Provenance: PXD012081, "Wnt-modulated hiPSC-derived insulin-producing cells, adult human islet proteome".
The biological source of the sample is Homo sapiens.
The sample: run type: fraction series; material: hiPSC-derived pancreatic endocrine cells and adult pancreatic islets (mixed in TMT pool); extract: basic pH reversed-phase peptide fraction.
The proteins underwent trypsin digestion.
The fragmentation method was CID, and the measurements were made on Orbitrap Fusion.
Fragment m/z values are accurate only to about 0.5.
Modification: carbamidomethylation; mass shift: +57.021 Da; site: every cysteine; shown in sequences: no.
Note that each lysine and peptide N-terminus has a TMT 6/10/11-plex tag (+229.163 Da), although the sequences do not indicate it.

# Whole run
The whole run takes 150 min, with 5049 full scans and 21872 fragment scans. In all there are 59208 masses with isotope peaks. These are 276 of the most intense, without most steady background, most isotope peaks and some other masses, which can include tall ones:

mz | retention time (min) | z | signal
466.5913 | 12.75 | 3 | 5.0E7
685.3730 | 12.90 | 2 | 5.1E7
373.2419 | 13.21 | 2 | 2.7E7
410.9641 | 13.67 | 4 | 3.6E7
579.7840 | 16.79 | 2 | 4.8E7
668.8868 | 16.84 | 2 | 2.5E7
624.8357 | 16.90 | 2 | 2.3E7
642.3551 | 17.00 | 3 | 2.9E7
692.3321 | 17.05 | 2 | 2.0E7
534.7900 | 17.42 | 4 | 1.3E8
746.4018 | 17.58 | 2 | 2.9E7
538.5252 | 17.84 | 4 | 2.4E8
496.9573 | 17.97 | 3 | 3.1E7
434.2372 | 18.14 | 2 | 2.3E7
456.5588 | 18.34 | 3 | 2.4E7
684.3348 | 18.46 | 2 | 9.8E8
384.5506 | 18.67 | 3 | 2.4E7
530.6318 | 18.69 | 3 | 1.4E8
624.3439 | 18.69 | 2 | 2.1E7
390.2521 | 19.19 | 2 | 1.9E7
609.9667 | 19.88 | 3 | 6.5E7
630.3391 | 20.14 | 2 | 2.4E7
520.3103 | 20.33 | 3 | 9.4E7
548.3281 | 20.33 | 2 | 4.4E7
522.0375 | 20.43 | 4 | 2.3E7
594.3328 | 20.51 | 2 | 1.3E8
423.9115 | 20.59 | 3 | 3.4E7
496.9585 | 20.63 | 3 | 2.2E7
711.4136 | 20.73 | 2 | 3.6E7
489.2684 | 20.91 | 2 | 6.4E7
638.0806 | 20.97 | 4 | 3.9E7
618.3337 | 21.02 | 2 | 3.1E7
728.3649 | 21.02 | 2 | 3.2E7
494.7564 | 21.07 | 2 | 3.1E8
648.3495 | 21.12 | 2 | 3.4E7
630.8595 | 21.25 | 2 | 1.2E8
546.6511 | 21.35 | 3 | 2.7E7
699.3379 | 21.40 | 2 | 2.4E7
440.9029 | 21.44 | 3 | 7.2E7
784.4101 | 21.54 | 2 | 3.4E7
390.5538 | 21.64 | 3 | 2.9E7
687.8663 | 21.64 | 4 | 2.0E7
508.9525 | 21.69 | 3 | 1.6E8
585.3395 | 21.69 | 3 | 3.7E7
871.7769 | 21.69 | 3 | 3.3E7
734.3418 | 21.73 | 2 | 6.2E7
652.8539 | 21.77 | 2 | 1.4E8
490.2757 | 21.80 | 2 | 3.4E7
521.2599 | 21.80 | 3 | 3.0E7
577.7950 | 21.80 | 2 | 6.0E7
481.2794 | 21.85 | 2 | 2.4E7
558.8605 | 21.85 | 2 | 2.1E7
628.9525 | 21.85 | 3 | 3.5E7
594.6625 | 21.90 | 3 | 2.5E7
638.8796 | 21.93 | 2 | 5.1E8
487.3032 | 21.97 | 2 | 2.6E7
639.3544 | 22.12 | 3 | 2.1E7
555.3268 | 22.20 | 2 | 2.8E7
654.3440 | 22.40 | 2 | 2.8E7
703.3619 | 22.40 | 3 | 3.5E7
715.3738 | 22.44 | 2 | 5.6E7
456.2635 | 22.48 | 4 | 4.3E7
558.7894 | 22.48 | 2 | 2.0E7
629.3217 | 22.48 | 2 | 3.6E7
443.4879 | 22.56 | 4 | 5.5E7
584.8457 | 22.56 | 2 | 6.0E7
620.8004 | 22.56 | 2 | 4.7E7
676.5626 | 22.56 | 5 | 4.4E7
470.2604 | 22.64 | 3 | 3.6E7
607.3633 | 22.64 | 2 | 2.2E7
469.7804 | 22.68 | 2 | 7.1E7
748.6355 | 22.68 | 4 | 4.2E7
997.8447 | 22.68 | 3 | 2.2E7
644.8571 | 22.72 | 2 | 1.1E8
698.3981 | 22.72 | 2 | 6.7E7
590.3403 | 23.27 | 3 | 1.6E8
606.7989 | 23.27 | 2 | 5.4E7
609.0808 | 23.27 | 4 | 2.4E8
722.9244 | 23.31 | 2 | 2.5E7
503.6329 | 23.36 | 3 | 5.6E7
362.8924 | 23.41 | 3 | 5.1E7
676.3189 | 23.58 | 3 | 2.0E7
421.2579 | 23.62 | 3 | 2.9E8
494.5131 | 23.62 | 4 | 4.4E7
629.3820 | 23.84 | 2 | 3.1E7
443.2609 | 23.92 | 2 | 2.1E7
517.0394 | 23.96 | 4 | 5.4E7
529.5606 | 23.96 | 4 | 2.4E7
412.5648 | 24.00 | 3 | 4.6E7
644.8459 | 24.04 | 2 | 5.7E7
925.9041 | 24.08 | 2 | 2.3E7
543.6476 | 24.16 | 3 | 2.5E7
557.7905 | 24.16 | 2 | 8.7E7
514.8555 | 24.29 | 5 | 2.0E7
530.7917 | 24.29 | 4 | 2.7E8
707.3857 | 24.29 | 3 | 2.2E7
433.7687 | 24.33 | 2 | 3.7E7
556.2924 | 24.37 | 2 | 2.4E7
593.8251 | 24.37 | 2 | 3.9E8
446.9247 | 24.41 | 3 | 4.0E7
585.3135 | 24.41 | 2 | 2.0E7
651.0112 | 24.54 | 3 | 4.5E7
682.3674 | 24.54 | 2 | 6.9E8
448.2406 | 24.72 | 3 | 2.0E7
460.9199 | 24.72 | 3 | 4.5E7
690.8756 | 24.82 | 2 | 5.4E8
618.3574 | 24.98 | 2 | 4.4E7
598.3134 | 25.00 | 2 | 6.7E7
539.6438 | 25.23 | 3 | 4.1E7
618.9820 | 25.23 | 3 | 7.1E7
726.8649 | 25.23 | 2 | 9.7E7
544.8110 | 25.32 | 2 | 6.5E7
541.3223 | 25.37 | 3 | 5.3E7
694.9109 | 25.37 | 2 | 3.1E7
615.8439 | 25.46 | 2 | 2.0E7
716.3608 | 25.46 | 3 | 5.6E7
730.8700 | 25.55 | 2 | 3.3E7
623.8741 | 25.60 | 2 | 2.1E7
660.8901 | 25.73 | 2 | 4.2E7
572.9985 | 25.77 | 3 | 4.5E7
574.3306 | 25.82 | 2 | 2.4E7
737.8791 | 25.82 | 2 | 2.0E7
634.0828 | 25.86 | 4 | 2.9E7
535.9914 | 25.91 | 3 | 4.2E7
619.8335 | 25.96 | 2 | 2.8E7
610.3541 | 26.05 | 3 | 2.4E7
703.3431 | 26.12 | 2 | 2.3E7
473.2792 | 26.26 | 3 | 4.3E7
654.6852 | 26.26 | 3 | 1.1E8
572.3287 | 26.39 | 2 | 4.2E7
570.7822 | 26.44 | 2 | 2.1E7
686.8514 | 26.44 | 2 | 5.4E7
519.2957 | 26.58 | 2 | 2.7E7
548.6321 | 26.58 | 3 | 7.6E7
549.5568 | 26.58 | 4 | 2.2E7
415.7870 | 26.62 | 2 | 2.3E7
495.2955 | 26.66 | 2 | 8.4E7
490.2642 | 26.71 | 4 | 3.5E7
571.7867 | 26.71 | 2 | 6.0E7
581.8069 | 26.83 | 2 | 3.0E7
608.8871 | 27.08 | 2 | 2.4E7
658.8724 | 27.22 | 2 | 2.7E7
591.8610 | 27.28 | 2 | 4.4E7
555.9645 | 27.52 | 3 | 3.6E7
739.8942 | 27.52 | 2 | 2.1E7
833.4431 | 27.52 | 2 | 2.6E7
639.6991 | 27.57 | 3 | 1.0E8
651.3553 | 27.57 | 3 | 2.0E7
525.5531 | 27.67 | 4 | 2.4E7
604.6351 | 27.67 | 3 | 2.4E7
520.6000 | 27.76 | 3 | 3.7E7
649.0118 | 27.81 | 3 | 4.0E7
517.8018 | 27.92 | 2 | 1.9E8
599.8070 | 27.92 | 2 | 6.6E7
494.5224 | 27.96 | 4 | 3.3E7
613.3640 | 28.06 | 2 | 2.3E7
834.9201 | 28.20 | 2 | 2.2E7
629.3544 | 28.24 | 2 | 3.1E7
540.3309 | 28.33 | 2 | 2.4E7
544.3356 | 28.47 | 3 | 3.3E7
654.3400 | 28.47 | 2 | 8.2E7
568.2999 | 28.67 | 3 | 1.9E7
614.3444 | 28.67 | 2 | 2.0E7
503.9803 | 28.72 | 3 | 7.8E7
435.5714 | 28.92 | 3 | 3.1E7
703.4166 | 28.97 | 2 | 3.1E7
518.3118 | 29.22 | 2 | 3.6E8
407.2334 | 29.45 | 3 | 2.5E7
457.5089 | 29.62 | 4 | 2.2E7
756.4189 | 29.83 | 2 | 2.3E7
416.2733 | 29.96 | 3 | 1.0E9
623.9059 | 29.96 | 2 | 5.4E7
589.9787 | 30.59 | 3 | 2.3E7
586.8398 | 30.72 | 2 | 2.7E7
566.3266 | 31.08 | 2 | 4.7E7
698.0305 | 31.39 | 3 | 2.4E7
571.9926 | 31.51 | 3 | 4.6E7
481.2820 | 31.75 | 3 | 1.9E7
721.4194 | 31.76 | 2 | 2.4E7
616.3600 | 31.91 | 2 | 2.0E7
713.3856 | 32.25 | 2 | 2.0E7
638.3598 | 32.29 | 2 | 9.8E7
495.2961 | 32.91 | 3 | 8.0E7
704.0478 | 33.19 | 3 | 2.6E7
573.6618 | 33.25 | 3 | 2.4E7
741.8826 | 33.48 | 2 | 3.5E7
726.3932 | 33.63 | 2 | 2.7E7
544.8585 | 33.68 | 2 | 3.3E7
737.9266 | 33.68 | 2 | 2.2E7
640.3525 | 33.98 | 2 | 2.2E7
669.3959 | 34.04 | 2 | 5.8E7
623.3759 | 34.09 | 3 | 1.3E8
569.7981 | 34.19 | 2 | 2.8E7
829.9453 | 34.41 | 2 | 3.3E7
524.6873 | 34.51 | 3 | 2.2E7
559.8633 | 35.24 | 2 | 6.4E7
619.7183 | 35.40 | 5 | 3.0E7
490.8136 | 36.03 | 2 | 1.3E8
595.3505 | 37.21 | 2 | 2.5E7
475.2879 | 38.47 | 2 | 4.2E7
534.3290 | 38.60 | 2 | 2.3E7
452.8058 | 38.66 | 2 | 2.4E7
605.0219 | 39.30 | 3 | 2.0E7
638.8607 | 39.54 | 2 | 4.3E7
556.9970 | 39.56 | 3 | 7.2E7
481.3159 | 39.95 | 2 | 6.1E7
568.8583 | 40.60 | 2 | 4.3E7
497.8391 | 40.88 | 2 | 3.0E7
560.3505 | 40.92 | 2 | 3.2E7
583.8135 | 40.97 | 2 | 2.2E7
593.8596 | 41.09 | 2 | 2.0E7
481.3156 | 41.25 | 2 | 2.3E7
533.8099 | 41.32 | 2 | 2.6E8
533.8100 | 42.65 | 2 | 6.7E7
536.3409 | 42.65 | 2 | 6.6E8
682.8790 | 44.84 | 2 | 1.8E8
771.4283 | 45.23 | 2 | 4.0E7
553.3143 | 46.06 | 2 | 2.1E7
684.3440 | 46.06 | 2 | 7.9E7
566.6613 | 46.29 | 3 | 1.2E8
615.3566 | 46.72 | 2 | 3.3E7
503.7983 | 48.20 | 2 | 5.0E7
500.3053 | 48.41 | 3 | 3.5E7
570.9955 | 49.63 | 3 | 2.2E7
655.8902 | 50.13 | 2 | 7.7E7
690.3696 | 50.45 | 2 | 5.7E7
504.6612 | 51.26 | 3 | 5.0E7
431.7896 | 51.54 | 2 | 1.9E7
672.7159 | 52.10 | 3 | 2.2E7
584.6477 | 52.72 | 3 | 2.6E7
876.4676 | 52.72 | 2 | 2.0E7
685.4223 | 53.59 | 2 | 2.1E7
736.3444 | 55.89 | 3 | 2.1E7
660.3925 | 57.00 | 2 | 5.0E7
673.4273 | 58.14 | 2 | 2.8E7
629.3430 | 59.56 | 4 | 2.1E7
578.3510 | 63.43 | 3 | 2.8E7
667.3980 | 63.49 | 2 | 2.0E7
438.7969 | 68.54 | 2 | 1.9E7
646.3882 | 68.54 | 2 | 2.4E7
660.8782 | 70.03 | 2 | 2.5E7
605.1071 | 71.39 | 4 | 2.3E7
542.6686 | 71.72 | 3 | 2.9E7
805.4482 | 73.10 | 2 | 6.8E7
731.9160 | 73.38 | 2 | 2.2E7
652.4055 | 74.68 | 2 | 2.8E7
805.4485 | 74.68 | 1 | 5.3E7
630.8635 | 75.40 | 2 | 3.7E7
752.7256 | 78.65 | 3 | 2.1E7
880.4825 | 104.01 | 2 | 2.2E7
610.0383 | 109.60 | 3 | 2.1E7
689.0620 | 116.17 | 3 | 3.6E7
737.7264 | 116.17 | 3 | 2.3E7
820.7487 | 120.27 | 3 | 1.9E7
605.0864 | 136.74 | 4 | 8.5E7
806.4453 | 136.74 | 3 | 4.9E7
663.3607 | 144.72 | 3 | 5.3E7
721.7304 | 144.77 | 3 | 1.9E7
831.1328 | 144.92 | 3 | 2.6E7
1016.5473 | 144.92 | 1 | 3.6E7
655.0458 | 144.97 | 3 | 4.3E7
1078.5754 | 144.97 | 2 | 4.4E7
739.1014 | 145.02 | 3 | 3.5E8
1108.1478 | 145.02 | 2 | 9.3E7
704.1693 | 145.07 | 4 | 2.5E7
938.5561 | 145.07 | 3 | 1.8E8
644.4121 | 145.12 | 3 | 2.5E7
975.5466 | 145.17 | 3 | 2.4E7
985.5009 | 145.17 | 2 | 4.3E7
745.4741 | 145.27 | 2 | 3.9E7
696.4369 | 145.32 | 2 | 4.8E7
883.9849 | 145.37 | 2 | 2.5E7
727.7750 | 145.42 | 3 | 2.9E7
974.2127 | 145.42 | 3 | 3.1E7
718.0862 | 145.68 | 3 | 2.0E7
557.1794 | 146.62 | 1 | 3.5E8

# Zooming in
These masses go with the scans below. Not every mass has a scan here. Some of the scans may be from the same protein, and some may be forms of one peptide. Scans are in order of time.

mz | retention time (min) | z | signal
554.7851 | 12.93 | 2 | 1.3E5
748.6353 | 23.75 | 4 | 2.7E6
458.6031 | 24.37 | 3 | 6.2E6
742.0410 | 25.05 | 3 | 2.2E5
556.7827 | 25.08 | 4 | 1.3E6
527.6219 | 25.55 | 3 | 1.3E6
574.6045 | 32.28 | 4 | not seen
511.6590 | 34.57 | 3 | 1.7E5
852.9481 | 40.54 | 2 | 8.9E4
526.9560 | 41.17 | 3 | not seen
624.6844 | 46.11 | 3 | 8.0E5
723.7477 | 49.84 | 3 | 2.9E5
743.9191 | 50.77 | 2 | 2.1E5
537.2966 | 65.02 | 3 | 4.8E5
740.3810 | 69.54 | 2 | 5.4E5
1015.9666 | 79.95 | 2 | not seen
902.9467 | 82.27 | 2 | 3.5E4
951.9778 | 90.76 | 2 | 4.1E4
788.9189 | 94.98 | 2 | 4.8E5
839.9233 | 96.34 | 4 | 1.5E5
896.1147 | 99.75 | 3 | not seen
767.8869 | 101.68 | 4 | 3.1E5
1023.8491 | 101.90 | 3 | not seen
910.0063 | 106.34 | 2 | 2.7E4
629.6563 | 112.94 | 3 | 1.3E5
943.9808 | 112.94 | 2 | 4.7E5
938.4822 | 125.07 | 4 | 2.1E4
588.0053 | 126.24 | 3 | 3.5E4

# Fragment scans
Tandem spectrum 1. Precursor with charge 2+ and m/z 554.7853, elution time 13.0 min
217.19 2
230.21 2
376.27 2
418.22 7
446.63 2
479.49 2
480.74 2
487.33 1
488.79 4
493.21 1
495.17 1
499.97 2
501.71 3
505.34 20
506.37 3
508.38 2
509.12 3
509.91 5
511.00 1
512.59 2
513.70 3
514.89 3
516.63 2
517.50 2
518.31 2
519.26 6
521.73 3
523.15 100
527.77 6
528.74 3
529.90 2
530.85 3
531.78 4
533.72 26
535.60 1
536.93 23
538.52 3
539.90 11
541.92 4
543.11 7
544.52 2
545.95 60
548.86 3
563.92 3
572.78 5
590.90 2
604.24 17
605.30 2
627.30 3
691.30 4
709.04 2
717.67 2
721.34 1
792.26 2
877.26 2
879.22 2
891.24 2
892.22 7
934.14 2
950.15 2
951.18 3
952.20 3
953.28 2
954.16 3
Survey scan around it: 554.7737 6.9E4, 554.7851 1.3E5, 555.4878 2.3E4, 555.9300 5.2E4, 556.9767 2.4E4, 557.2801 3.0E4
Potential peptides:
#1 SATDLCGR, 98%
From: Mitochondrial tRNA methylthiotransferase CDK5RAP1 (CDK5RAP1, Q96SZ6)
Peak assignments:
505.34	y4
506.37	y4+i
545.95	parent-H2O²⁺
604.24	b4
605.30	b4+i

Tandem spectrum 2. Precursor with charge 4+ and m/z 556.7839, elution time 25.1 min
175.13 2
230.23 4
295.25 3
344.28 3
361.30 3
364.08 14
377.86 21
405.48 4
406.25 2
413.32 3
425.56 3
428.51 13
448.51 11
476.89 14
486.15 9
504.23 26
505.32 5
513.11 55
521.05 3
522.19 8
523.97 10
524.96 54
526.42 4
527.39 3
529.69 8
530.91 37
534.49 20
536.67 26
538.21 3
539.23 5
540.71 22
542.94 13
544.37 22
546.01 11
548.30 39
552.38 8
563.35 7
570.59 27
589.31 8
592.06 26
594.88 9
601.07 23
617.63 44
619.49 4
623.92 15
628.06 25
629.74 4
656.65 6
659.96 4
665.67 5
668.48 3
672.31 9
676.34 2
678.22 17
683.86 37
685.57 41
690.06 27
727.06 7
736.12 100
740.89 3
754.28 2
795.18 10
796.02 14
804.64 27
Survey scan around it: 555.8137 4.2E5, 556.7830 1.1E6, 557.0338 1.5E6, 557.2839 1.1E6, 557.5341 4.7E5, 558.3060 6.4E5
Potential peptides:
#1 NCIHTDDDEKISYR, 99%
From: Sulfide:quinone oxidoreductase, mitochondrial (SQOR, Q9Y6N5)
Peak assignments:
175.13	y1
344.28	b1
377.86	b4²⁺
428.51	b5²⁺
448.51	y5²⁺
486.15	b2-H2O or b6²⁺
504.23	b2
505.32	b2+i
513.11	y6²⁺
534.49	b7-H2O²⁺
538.21	y4
552.38	parent-H2O⁴⁺
570.59	y7²⁺
589.31	a3
601.07	b8²⁺ or b11³⁺
628.06	y8²⁺
685.57	y9²⁺
736.12	y10²⁺
754.28	b4
804.64	y11²⁺

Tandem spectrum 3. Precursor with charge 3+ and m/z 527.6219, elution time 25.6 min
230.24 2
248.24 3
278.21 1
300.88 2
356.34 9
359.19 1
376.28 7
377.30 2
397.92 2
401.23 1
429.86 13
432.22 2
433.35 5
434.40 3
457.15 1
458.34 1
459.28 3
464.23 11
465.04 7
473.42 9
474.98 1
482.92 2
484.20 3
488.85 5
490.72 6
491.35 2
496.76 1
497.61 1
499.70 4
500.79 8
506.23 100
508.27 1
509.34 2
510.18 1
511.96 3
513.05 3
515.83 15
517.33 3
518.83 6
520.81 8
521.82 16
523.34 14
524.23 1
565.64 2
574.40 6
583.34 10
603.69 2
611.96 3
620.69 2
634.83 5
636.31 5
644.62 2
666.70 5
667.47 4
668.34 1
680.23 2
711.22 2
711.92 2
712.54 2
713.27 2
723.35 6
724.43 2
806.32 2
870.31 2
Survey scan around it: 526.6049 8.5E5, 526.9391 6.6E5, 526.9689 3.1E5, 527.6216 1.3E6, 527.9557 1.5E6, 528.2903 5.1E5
Potential peptides:
#1 ESHQM(ox)SIFK, 99%
From: Unconventional myosin-Vb (MYO5B, Q9ULV0)
Peak assignments:
356.34	b4²⁺
376.28	y1
377.30	y1+i
429.86	b5²⁺
464.23	b6-H2O²⁺
473.42	b6²⁺
499.70	y6²⁺
506.23	y2-NH3
521.82	parent-H2O³⁺
523.34	y2
524.23	y2+i
583.34	b3
611.96	y8²⁺

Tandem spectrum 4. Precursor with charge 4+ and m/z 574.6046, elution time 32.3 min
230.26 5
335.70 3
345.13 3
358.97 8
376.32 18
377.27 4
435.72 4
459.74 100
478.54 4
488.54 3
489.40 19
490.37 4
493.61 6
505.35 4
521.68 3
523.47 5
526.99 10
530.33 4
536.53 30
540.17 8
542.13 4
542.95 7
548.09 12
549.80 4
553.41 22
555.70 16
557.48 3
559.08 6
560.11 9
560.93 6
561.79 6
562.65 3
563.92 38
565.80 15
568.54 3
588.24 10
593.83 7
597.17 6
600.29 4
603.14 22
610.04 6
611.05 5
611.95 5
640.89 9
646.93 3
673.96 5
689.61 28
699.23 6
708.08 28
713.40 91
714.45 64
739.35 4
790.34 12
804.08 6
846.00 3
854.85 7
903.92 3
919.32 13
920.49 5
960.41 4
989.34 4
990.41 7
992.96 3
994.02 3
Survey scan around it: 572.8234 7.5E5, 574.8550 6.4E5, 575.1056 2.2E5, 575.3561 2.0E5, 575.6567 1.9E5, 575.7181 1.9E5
Potential peptides:
#1 KETSKDTETVLK, 99%
From: ADP-ribosylation factor GTPase-activating protein 3 (ARFGAP3, Q9NP61)
Peak assignments:
376.32	y1
377.27	y1+i
459.74	b6³⁺
489.40	y2
490.37	y2+i
536.53	b8³⁺
588.24	y3
603.14	b10³⁺
640.89	b11³⁺
689.61	y4
790.34	y10²⁺
804.08	b8²⁺

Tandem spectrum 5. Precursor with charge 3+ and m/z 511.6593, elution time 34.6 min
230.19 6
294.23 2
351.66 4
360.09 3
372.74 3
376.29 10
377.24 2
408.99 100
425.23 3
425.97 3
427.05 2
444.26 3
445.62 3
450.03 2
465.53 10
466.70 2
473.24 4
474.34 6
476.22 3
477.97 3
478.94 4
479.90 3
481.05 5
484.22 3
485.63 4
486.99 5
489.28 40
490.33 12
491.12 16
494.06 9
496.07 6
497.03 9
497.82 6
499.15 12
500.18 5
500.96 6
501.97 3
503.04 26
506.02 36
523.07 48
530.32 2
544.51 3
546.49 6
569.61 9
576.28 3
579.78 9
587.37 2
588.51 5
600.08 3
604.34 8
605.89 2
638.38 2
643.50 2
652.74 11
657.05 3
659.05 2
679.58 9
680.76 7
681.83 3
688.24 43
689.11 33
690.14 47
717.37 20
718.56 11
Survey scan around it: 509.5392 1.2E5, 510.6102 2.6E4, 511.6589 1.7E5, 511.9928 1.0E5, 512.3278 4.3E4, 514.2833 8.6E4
Potential peptides:
#1 KNDIDLK, 99%
From: Beta-1,3-glucosyltransferase (B3GLCT, Q6Y288)
Peak assignments:
376.29	y1
377.24	y1+i
408.99	b3²⁺
465.53	b4²⁺
489.28	y2
490.33	y2+i
506.02	parent-H2O³⁺
523.07	b5²⁺
579.78	b6²⁺
604.34	y3
717.37	y4
718.56	y4+i

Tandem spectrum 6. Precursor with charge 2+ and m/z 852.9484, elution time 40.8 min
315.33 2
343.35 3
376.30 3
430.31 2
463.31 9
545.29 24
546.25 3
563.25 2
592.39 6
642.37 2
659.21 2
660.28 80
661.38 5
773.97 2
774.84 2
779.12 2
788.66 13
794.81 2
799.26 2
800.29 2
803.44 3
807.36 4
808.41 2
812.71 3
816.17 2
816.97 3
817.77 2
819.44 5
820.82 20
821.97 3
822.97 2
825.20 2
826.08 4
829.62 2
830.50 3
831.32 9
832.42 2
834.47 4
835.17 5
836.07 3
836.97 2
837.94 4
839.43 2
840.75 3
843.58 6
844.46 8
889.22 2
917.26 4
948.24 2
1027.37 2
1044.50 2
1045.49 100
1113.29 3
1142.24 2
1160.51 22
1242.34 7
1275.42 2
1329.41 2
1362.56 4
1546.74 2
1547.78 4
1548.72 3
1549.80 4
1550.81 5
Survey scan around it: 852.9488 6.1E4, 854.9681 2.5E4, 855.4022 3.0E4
Potential peptides:
#1 LSDDPCPVESK, 99%
From: Mediator of RNA polymerase II transcription subunit 14 (MED14, O60244)
Peak assignments:
376.30	y1
463.31	y2
545.29	b3
546.25	b3+i
592.39	y3
642.37	b4-H2O
660.28	b4
661.38	b4+i
788.66	y5
917.26	b6
1045.49	y7
1160.51	y8
1275.42	y9
1362.56	y10

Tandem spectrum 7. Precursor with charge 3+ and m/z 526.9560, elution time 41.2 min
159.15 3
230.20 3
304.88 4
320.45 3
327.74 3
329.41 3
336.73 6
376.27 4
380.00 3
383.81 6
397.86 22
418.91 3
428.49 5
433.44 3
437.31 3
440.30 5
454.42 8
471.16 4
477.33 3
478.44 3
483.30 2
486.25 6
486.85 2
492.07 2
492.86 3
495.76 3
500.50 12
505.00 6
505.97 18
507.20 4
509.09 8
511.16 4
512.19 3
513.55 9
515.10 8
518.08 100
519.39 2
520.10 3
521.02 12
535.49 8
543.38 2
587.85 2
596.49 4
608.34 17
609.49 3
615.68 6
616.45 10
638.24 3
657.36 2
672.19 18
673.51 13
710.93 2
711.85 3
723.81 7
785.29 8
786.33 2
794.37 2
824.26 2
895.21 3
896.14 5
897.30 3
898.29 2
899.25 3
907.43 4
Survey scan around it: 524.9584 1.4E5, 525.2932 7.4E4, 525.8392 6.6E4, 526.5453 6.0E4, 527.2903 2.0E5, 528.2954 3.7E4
Potential peptides:
#1 LQHWIHSCLR, 95%
From: 1-phosphatidylinositol 4,5-bisphosphate phosphodiesterase delta-1 (PLCD1, P51178)
Peak assignments:
159.15	immonium W
336.73	y5²⁺
397.86	b4²⁺
471.16	b2
486.25	y7²⁺
518.08	y4-NH3
521.02	parent-H2O³⁺
608.34	b3
609.49	b3+i
672.19	y5
785.29	y6
786.33	y6+i
794.37	b4
907.43	b5

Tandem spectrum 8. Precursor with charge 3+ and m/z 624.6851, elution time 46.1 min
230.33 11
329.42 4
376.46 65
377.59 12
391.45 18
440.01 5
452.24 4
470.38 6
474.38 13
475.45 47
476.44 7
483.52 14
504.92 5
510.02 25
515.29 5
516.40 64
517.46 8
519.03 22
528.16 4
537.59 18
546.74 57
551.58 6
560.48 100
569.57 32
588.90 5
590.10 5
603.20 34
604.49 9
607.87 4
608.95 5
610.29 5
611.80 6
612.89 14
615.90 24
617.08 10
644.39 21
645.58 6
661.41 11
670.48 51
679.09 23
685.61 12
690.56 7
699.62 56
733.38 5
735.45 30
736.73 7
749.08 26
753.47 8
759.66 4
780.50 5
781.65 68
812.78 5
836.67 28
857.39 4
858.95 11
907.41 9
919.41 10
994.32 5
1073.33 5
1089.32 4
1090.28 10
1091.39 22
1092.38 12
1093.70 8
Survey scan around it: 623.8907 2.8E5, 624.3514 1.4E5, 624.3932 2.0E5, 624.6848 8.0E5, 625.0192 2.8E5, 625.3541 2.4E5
Potential peptides:
#1 NGDQHPSATLFVK, 99%
From: 1-phosphatidylinositol 4,5-bisphosphate phosphodiesterase delta-1 (PLCD1, P51178)
Peak assignments:
376.46	y1
377.59	y1+i
391.45	b5²⁺
440.01	b6²⁺
474.38	b7-H2O²⁺
475.45	y2
476.44	y2+i
483.52	b7²⁺
510.02	b8-H2O²⁺
516.40	b3
517.46	b3+i
519.03	b8²⁺
537.59	y8-H2O²⁺
546.74	y8²⁺
560.48	b9-H2O²⁺
569.57	b9²⁺
604.49	y3-H2O
644.39	b4
645.58	b4+i
679.09	y10²⁺
690.56	b11-H2O²⁺
699.62	b11²⁺
735.45	y4
736.73	y11²⁺
749.08	b12²⁺
753.47	a5
781.65	b5
836.67	y5

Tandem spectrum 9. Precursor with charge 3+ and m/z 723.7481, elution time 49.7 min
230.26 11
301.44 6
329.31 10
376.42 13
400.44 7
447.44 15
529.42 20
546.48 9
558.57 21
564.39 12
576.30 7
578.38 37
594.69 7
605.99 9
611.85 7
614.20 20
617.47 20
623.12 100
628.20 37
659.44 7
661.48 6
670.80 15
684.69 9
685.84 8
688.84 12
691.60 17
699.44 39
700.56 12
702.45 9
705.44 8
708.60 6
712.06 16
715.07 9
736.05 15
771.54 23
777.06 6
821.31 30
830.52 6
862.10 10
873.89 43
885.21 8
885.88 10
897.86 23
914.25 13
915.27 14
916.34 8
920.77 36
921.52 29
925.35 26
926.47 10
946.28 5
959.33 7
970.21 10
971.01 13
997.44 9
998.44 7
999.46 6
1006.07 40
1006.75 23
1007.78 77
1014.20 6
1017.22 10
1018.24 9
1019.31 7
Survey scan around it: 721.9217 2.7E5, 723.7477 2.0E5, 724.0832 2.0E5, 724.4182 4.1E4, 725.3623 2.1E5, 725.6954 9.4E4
Potential peptides:
#1 VAEVAPEERENVAVAK, 99%
From: Splicing regulator SDE2 (SDE2, Q6IQ49)
Peak assignments:
329.31	b1
376.42	y1
400.44	b2
447.44	y2
529.42	b3 or y3-NH3
546.48	y3
558.57	y8²⁺
605.99	b9²⁺
617.47	y4
623.12	y9²⁺
628.20	b4
661.48	b10-H2O²⁺
670.80	b10²⁺
699.44	b5
700.56	b5+i
736.05	y11²⁺
771.54	y12²⁺
777.06	b12²⁺
821.31	y13²⁺
830.52	y6
862.10	b14²⁺
885.88	y14²⁺
897.86	b15²⁺
920.77	y15²⁺
925.35	b7
926.47	b7+i

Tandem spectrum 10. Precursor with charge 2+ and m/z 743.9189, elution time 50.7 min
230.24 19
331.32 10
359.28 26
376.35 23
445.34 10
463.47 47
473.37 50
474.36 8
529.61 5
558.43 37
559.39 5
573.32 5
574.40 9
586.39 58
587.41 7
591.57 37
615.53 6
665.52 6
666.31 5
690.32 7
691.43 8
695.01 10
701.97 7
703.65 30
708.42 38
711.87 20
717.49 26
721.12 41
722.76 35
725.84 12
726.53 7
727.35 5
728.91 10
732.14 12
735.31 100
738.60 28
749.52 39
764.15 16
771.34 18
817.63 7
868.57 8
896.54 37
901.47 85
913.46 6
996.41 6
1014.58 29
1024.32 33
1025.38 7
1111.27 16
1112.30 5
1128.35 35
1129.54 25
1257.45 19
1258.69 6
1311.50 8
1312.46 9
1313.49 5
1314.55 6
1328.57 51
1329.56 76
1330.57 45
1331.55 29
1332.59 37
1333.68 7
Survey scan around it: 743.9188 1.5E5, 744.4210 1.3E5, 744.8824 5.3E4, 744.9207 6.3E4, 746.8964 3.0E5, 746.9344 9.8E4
Potential peptides:
#1 ENLYFQSK, 99%
From: Alpha-catulin (CTNNAL1, Q9UBT7)
Peak assignments:
331.32	a1
359.28	b1
376.35	y1
445.34	a2 or y2-H2O
463.47	y2
473.37	b2
474.36	b2+i
558.43	a3
573.32	y3-H2O
574.40	y3-NH3
586.39	b3
587.41	b3+i
591.57	y3
735.31	parent-H2O²⁺
738.60	y4
749.52	b4
868.57	a5
896.54	b5
901.47	y5
1014.58	y6
1128.35	y7
1129.54	y7+i

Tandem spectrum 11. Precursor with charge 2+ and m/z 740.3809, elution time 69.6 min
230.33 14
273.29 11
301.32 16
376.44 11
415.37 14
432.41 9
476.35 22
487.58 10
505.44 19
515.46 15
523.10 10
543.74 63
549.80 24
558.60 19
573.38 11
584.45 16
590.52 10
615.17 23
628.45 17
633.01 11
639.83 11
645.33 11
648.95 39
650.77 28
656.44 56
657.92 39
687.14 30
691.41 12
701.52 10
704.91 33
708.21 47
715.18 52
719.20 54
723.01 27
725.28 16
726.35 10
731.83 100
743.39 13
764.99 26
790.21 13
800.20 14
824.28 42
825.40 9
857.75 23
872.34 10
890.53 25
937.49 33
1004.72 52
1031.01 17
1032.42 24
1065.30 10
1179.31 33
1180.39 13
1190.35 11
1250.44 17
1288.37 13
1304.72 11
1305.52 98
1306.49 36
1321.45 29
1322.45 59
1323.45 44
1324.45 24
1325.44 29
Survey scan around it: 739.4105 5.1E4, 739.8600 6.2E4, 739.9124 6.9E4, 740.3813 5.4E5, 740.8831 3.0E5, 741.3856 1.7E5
Potential peptides:
#1 ANQISFNWDR, 99%
From: Kinase D-interacting substrate of 220 kDa (KIDINS220, Q9ULH0)
Peak assignments:
273.29	a1
301.32	b1
415.37	b2
476.35	y3
515.46	a3
590.52	y9²⁺ or y4
628.45	a4
656.44	b4
731.83	parent-H2O²⁺
743.39	b5
824.28	y6
825.40	y6+i
890.53	b6
937.49	y7
1004.72	b7
1065.30	y8
1179.31	y9
1180.39	y9+i
1305.52	b9
1306.49	b9+i

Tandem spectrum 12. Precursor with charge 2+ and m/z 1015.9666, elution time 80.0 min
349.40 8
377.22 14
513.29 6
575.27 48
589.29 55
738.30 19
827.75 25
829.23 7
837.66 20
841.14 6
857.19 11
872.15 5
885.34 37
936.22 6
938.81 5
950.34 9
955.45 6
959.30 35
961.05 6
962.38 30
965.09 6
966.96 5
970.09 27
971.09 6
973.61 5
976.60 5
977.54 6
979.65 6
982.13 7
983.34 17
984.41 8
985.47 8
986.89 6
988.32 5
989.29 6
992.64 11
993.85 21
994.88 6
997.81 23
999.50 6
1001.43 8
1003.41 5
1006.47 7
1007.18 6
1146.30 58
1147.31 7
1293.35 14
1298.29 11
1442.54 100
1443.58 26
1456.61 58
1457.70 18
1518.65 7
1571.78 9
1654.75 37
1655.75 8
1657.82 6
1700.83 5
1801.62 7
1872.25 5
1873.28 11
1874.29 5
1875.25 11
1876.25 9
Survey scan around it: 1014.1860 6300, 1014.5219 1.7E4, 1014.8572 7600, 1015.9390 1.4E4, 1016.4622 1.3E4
Potential peptides:
#1 TEDYFPCCSERPQL, 99%
From: Biogenesis of lysosome-related organelles complex 1 subunit 4 (BLOC1S4, Q9NUP1)
Peak assignments:
513.29	y4
575.27	b3
738.30	b4
885.34	b5
950.34	b13²⁺
1146.30	y9
1147.31	y9+i
1293.35	y10
1456.61	y11
1457.70	y11+i
1518.65	b10
1571.78	y12

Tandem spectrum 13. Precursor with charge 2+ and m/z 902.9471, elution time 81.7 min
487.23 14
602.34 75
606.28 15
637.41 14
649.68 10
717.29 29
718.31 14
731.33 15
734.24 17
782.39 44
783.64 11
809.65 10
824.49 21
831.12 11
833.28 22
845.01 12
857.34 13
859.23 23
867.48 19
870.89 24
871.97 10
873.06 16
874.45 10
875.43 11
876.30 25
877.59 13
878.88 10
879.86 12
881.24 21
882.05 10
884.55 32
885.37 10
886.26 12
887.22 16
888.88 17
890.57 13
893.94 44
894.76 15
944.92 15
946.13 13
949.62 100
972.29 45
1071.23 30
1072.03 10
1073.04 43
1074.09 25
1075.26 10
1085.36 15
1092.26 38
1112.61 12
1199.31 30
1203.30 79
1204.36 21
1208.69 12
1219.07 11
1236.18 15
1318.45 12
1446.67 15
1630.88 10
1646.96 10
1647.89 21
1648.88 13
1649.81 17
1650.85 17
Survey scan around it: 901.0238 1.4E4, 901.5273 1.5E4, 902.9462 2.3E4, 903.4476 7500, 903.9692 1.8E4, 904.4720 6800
Potential peptides:
#1 EQDEQLVQWMNR, 99%
From: E3 ubiquitin-protein ligase HERC2 (HERC2, O95714)
Peak assignments:
487.23	b2
602.34	y9²⁺ or b3
606.28	y4
731.33	b4
734.24	y5
831.12	a5
833.28	y6
859.23	b5
893.94	parent-H2O²⁺
972.29	b6
1071.23	b7
1199.31	b8
1203.30	y9
1204.36	y9+i
1318.45	y10
1446.67	y11

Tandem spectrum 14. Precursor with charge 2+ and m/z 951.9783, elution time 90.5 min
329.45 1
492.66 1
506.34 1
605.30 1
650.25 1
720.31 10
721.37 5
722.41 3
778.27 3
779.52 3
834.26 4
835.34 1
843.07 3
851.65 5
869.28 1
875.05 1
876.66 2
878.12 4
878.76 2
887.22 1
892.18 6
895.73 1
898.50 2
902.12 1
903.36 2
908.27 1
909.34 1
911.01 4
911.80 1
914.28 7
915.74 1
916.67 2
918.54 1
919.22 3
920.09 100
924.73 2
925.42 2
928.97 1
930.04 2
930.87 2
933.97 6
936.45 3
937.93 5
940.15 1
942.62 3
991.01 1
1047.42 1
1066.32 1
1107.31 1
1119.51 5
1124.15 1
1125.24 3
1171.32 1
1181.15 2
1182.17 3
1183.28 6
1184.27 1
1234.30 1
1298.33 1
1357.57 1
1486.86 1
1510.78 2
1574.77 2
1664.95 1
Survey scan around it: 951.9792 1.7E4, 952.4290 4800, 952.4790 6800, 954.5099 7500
Potential peptides:
#1 VYLDNLPSASM(ox)YER, 90%
From: Peptidylprolyl isomerase domain and WD repeat-containing protein 1 (PPWD1, Q96BP3)
Peak assignments:
720.31	b4
721.37	b4+i
834.26	b5
835.34	b5+i
1183.28	y10
1184.27	y10+i
1574.77	y13

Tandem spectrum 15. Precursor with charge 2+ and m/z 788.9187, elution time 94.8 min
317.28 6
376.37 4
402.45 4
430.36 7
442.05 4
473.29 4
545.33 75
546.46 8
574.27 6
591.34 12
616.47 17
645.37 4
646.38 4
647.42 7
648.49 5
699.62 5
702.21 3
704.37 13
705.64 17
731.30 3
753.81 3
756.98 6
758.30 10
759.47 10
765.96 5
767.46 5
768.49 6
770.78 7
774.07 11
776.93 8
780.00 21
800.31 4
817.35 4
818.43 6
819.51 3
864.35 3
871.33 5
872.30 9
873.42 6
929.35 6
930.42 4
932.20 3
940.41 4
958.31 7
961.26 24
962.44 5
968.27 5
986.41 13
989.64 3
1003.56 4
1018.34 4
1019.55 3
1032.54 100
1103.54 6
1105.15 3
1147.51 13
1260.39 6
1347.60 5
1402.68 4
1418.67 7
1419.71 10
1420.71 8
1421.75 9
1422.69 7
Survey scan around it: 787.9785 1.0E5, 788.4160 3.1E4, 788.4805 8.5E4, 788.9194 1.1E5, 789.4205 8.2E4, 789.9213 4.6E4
Potential peptides:
#1 SLDAPSWPGVYR, 99%
From: Nucleoporin NUP188 (NUP188, Q5SRE5)
Peak assignments:
317.28	b1
402.45	a2
430.36	b2
545.33	b3
546.46	b3+i
591.34	y5
616.47	b4
759.47	y6-H2O
780.00	parent-H2O²⁺
800.31	b6
864.35	y7
961.26	y8
962.44	y8+i
986.41	b7
1032.54	y9
1147.51	y10
1402.68	b11

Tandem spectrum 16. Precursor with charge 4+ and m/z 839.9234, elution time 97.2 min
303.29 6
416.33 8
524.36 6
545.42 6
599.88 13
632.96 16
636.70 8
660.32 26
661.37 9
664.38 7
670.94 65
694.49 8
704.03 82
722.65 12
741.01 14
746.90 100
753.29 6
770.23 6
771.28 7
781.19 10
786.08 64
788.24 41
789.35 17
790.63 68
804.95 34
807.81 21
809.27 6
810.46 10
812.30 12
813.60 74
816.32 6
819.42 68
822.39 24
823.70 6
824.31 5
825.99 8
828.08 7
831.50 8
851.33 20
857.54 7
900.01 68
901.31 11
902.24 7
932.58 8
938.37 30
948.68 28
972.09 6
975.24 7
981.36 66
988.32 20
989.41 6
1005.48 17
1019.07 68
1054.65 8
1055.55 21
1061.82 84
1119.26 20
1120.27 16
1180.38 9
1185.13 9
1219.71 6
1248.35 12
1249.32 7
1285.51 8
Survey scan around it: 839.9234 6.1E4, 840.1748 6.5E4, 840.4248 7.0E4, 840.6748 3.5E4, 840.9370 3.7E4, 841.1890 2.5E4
Potential peptides:
#1 LHSSKGEEEDPEVNVEMSLQDEIQR, 99%
From: WD repeat-containing protein 3 (WDR3, Q9UNX4)
Peak assignments:
660.32	y5
661.37	y5+i
670.94	b14³⁺
704.03	b15³⁺
746.90	b16³⁺
770.23	y6-H2O
771.28	y6-NH3
781.19	y13²⁺
786.08	b10²⁺
788.24	y6
789.35	y6+i
790.63	b17³⁺
819.42	b18³⁺
900.01	b20³⁺
901.31	y7
902.24	y7+i
938.37	b21³⁺
948.68	b13²⁺
981.36	b22³⁺
988.32	y8
989.41	y8+i
1005.48	b14²⁺ or y24³⁺
1019.07	b23³⁺
1061.82	b24³⁺
1119.26	y9 or b16²⁺
1185.13	b17²⁺
1248.35	y10
1249.32	y10+i

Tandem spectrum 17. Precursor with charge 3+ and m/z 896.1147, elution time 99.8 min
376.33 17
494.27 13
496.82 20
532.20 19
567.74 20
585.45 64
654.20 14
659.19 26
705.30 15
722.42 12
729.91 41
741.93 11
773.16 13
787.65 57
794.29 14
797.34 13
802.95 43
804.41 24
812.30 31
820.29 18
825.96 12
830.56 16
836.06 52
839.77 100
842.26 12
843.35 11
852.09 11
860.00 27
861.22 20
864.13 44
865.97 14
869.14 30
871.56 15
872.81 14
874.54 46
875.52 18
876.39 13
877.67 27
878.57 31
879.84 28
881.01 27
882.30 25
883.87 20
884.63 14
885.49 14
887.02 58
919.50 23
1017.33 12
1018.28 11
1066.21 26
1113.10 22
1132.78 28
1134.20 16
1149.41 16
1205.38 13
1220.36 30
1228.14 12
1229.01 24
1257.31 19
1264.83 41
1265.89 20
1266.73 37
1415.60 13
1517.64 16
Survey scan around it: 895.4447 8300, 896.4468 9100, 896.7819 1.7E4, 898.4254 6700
Potential peptides:
#1 SSSFSSWDDSSDSYWKK, 90%
From: ADP-ribosylation factor GTPase-activating protein 3 (ARFGAP3, Q9NP61)
Peak assignments:
376.33	y1
585.45	y5²⁺
729.91	y8²⁺
787.65	y9²⁺
802.95	b13²⁺
812.30	b6
836.06	y10-H2O²⁺
919.50	y3
1266.73	y6-H2O
1517.64	b12

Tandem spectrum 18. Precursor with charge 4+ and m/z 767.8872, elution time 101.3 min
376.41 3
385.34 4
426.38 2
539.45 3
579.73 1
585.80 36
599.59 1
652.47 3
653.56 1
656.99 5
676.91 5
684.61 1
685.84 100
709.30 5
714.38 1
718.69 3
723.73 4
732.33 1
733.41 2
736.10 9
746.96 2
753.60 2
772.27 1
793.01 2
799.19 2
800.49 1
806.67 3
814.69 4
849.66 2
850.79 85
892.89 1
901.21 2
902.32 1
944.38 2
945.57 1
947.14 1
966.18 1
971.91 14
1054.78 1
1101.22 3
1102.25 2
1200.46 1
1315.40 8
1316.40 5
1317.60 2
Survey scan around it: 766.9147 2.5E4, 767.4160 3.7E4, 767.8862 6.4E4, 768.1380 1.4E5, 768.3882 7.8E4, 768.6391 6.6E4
Potential peptides:
#1 YYSEEAEVDLRDPGRDYELYK, 99%
From: THO complex subunit 5 (THOC5, Q13769)
Peak assignments:
539.45	y2
585.80	y12³⁺
652.47	y3
653.56	y3+i
685.84	y9²⁺
850.79	b12²⁺
901.21	b5
902.32	b5+i
944.38	y5
945.57	y5+i
1101.22	b7
1102.25	b7+i
1315.40	b9
1316.40	b9+i

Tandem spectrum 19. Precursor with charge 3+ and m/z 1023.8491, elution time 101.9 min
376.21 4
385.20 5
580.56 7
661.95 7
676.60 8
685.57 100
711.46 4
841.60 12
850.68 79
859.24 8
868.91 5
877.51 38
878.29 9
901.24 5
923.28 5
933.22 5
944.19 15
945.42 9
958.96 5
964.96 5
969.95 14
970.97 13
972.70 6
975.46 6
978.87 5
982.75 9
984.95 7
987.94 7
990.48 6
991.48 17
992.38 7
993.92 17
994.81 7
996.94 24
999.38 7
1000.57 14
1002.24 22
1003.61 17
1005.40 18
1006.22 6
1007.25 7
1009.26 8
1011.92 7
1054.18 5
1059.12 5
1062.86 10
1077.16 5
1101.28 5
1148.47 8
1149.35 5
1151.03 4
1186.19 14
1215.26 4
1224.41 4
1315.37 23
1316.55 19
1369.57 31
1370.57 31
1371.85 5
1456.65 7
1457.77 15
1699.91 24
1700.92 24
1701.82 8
Potential peptides:
#1 YYSEEAEVDLRDPGRDYELYK isolated at M+1, 99%
From: THO complex subunit 5 (THOC5, Q13769)
Peak assignments:
376.21	y1
685.57	y9²⁺
841.60	b12-H2O²⁺ or b12-NH3²⁺
850.68	b12²⁺
877.51	y12²⁺
901.24	b5
944.19	y5
975.46	y14-H2O²⁺
996.94	b15-NH3²⁺ or b15-H2O²⁺
1005.40	b15²⁺
1062.86	b16²⁺
1101.28	b7
1315.37	b9
1316.55	b9+i
1369.57	y9
1370.57	y9+i

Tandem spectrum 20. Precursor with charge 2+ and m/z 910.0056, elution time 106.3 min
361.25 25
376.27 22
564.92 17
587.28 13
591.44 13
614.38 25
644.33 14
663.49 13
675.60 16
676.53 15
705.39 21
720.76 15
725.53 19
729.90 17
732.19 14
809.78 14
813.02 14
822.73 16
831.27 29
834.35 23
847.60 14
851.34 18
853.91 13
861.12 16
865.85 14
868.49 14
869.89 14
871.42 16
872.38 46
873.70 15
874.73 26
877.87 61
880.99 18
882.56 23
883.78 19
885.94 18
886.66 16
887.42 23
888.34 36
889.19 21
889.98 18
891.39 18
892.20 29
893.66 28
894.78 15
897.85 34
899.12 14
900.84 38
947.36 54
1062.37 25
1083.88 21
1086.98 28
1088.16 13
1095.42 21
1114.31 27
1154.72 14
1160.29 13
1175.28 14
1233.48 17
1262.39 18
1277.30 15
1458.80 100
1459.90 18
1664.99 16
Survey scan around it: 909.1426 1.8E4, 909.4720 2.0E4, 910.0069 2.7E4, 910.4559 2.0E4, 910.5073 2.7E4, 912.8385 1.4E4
Potential peptides:
#1 MPVSIDLENSQK, 99%
From: Msx2-interacting protein (SPEN, Q96T58)
Peak assignments:
361.25	b1
376.27	y1
591.44	y3
644.33	b4
705.39	y4
729.90	y11²⁺
834.35	y5
872.38	b6
900.84	parent-H2O²⁺
947.36	y6
1062.37	y7
1262.39	y9
1458.80	y11
1459.90	y11+i

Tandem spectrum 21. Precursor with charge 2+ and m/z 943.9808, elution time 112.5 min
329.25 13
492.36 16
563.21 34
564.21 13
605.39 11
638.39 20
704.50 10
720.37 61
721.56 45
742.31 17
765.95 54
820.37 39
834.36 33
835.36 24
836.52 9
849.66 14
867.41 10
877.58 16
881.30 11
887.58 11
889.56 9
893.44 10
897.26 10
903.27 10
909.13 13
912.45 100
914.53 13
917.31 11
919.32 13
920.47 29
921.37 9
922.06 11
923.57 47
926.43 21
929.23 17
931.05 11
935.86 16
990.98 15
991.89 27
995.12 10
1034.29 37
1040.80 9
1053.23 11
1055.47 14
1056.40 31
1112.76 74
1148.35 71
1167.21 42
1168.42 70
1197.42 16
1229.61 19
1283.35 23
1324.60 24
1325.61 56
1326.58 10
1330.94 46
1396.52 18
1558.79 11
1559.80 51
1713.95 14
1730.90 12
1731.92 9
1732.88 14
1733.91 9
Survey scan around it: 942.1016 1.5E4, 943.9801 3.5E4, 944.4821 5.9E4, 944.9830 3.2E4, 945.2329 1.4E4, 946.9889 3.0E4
Relative to scan 14, the neutral mass is about 15.99 Da lighter. Recurring here: scan 14's b4 and b5. Shifted by that mass: that scan's y10 to 1167.21, y13 to 1558.79.
Potential peptides:
#1 VYLDNLPSASMYER, 90%
From: Peptidylprolyl isomerase domain and WD repeat-containing protein 1 (PPWD1, Q96BP3)
Peak assignments:
329.25	b1
492.36	b2
605.39	b3
720.37	b4
834.36	b5
919.32	a6
1053.23	y9
1167.21	y10
1558.79	y13

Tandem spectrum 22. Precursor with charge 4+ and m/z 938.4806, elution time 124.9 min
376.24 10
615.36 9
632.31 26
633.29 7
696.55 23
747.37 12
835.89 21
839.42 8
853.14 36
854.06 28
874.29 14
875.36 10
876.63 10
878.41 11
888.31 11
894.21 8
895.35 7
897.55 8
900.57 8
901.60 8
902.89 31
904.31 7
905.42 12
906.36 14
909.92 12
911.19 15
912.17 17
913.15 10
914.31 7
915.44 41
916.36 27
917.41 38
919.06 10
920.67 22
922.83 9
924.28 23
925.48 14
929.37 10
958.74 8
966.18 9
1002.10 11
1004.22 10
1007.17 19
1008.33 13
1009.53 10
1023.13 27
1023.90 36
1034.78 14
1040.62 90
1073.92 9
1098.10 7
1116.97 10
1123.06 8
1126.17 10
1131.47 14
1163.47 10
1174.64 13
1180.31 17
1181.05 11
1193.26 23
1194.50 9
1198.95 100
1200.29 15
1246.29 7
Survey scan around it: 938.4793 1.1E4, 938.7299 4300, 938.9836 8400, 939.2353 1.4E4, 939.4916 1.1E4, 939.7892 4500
Potential peptides:
#1 ETSSLQELEAQKQDAQDRLDEMDQQK, 99%
From: Epidermal growth factor receptor substrate 15-like 1 (EPS15L1, Q9UBC2)
Peak assignments:
376.24	y1
615.36	y3-NH3
632.31	y3
633.29	y3+i
696.55	y9²⁺
747.37	y4 or b5
878.41	y5
911.19	y13²⁺
915.44	b20³⁺
966.18	b13²⁺ or y14-H2O²⁺
1023.90	b14²⁺
1040.62	b23³⁺
1098.10	y24³⁺
1123.06	b16²⁺

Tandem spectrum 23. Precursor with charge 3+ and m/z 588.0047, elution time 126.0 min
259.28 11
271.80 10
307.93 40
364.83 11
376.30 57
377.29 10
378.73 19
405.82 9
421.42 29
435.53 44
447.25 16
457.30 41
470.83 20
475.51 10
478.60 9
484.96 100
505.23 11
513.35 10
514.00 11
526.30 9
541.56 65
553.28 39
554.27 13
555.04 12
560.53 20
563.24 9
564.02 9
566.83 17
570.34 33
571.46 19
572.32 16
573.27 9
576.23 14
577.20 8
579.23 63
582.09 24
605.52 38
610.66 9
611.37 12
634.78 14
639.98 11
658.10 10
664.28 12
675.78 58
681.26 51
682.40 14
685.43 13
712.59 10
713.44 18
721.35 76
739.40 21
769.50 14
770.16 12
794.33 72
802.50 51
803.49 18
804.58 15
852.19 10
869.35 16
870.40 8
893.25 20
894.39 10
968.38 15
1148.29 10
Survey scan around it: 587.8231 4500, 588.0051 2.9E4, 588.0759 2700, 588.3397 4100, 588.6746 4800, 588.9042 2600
Potential peptides:
#1 LRDAAIVIQCAFR, 99%
From: Unconventional myosin-Vb (MYO5B, Q9ULV0)
Peak assignments:
307.93	b3²⁺
378.73	b5²⁺
435.53	b6²⁺
447.25	y7²⁺
484.96	b7²⁺
541.56	b8²⁺
553.28	y4
554.27	y4+i
582.09	parent-H2O³⁺
605.52	b9²⁺
664.28	y5-NH3
681.26	y5
682.40	y5+i
685.43	b4 or b10²⁺
721.35	b11²⁺
739.40	b5-NH3
794.33	y6 or b12²⁺
869.35	b6
870.40	b6+i
893.25	y7
894.39	y7+i
968.38	b7

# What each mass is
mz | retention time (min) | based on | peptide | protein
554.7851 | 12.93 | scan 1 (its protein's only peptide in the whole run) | SATDLCGR | CDK5RAP1 (rests on one peptide)
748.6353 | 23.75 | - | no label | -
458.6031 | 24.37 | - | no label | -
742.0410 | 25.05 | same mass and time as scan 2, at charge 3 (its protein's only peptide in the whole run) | NCIHTDDDEKISYR | SQOR (rests on one peptide)
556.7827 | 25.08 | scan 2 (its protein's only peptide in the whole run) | NCIHTDDDEKISYR | SQOR (rests on one peptide)
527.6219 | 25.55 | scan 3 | ESHQM(ox)SIFK | MYO5B
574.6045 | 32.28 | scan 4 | KETSKDTETVLK | ARFGAP3
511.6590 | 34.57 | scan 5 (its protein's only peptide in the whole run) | KNDIDLK | B3GLCT (rests on one peptide)
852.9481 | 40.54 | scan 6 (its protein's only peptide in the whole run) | LSDDPCPVESK | MED14 (rests on one peptide)
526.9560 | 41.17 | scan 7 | LQHWIHSCLR | PLCD1
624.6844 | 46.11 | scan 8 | NGDQHPSATLFVK | PLCD1
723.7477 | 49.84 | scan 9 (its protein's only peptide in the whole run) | VAEVAPEERENVAVAK | SDE2 (rests on one peptide)
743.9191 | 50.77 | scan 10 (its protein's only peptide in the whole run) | ENLYFQSK | CTNNAL1 (rests on one peptide)
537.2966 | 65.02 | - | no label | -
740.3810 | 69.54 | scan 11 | ANQISFNWDR | KIDINS220
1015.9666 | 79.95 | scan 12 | TEDYFPCCSERPQL | BLOC1S4
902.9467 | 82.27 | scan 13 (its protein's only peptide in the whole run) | EQDEQLVQWMNR | HERC2 (rests on one peptide)
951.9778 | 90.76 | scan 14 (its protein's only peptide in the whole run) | VYLDNLPSASM(ox)YER | PPWD1 (rests on one peptide)
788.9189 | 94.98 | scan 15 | SLDAPSWPGVYR | NUP188
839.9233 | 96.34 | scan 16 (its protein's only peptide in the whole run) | LHSSKGEEEDPEVNVEMSLQDEIQR | WDR3 (rests on one peptide)
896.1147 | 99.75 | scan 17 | SSSFSSWDDSSDSYWKK | ARFGAP3
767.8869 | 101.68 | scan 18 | YYSEEAEVDLRDPGRDYELYK | THOC5
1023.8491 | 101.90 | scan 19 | YYSEEAEVDLRDPGRDYELYK isolated at M+1 | THOC5
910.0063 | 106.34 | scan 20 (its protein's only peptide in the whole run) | MPVSIDLENSQK | SPEN (rests on one peptide)
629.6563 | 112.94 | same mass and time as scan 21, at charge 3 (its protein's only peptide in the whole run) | VYLDNLPSASMYER | PPWD1 (rests on one peptide)
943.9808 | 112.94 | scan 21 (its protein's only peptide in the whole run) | VYLDNLPSASMYER | PPWD1 (rests on one peptide)
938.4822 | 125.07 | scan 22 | ETSSLQELEAQKQDAQDRLDEMDQQK | EPS15L1
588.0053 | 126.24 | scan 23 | LRDAAIVIQCAFR | MYO5B

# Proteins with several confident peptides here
- Scans 3 and 23: 2 peptides of Unconventional myosin-Vb (MYO5B, Q9ULV0). These scans cover residues 319-327 and 883-895 of its 1848 residues.
- Scans 4 and 17: 2 peptides of ADP-ribosylation factor GTPase-activating protein 3 (ARFGAP3, Q9NP61). These scans cover residues 365-392 of its 516 residues.
- Scans 7 and 8: 2 peptides of 1-phosphatidylinositol 4,5-bisphosphate phosphodiesterase delta-1 (PLCD1, P51178). These scans cover residues 141-150 and 739-751 of its 756 residues.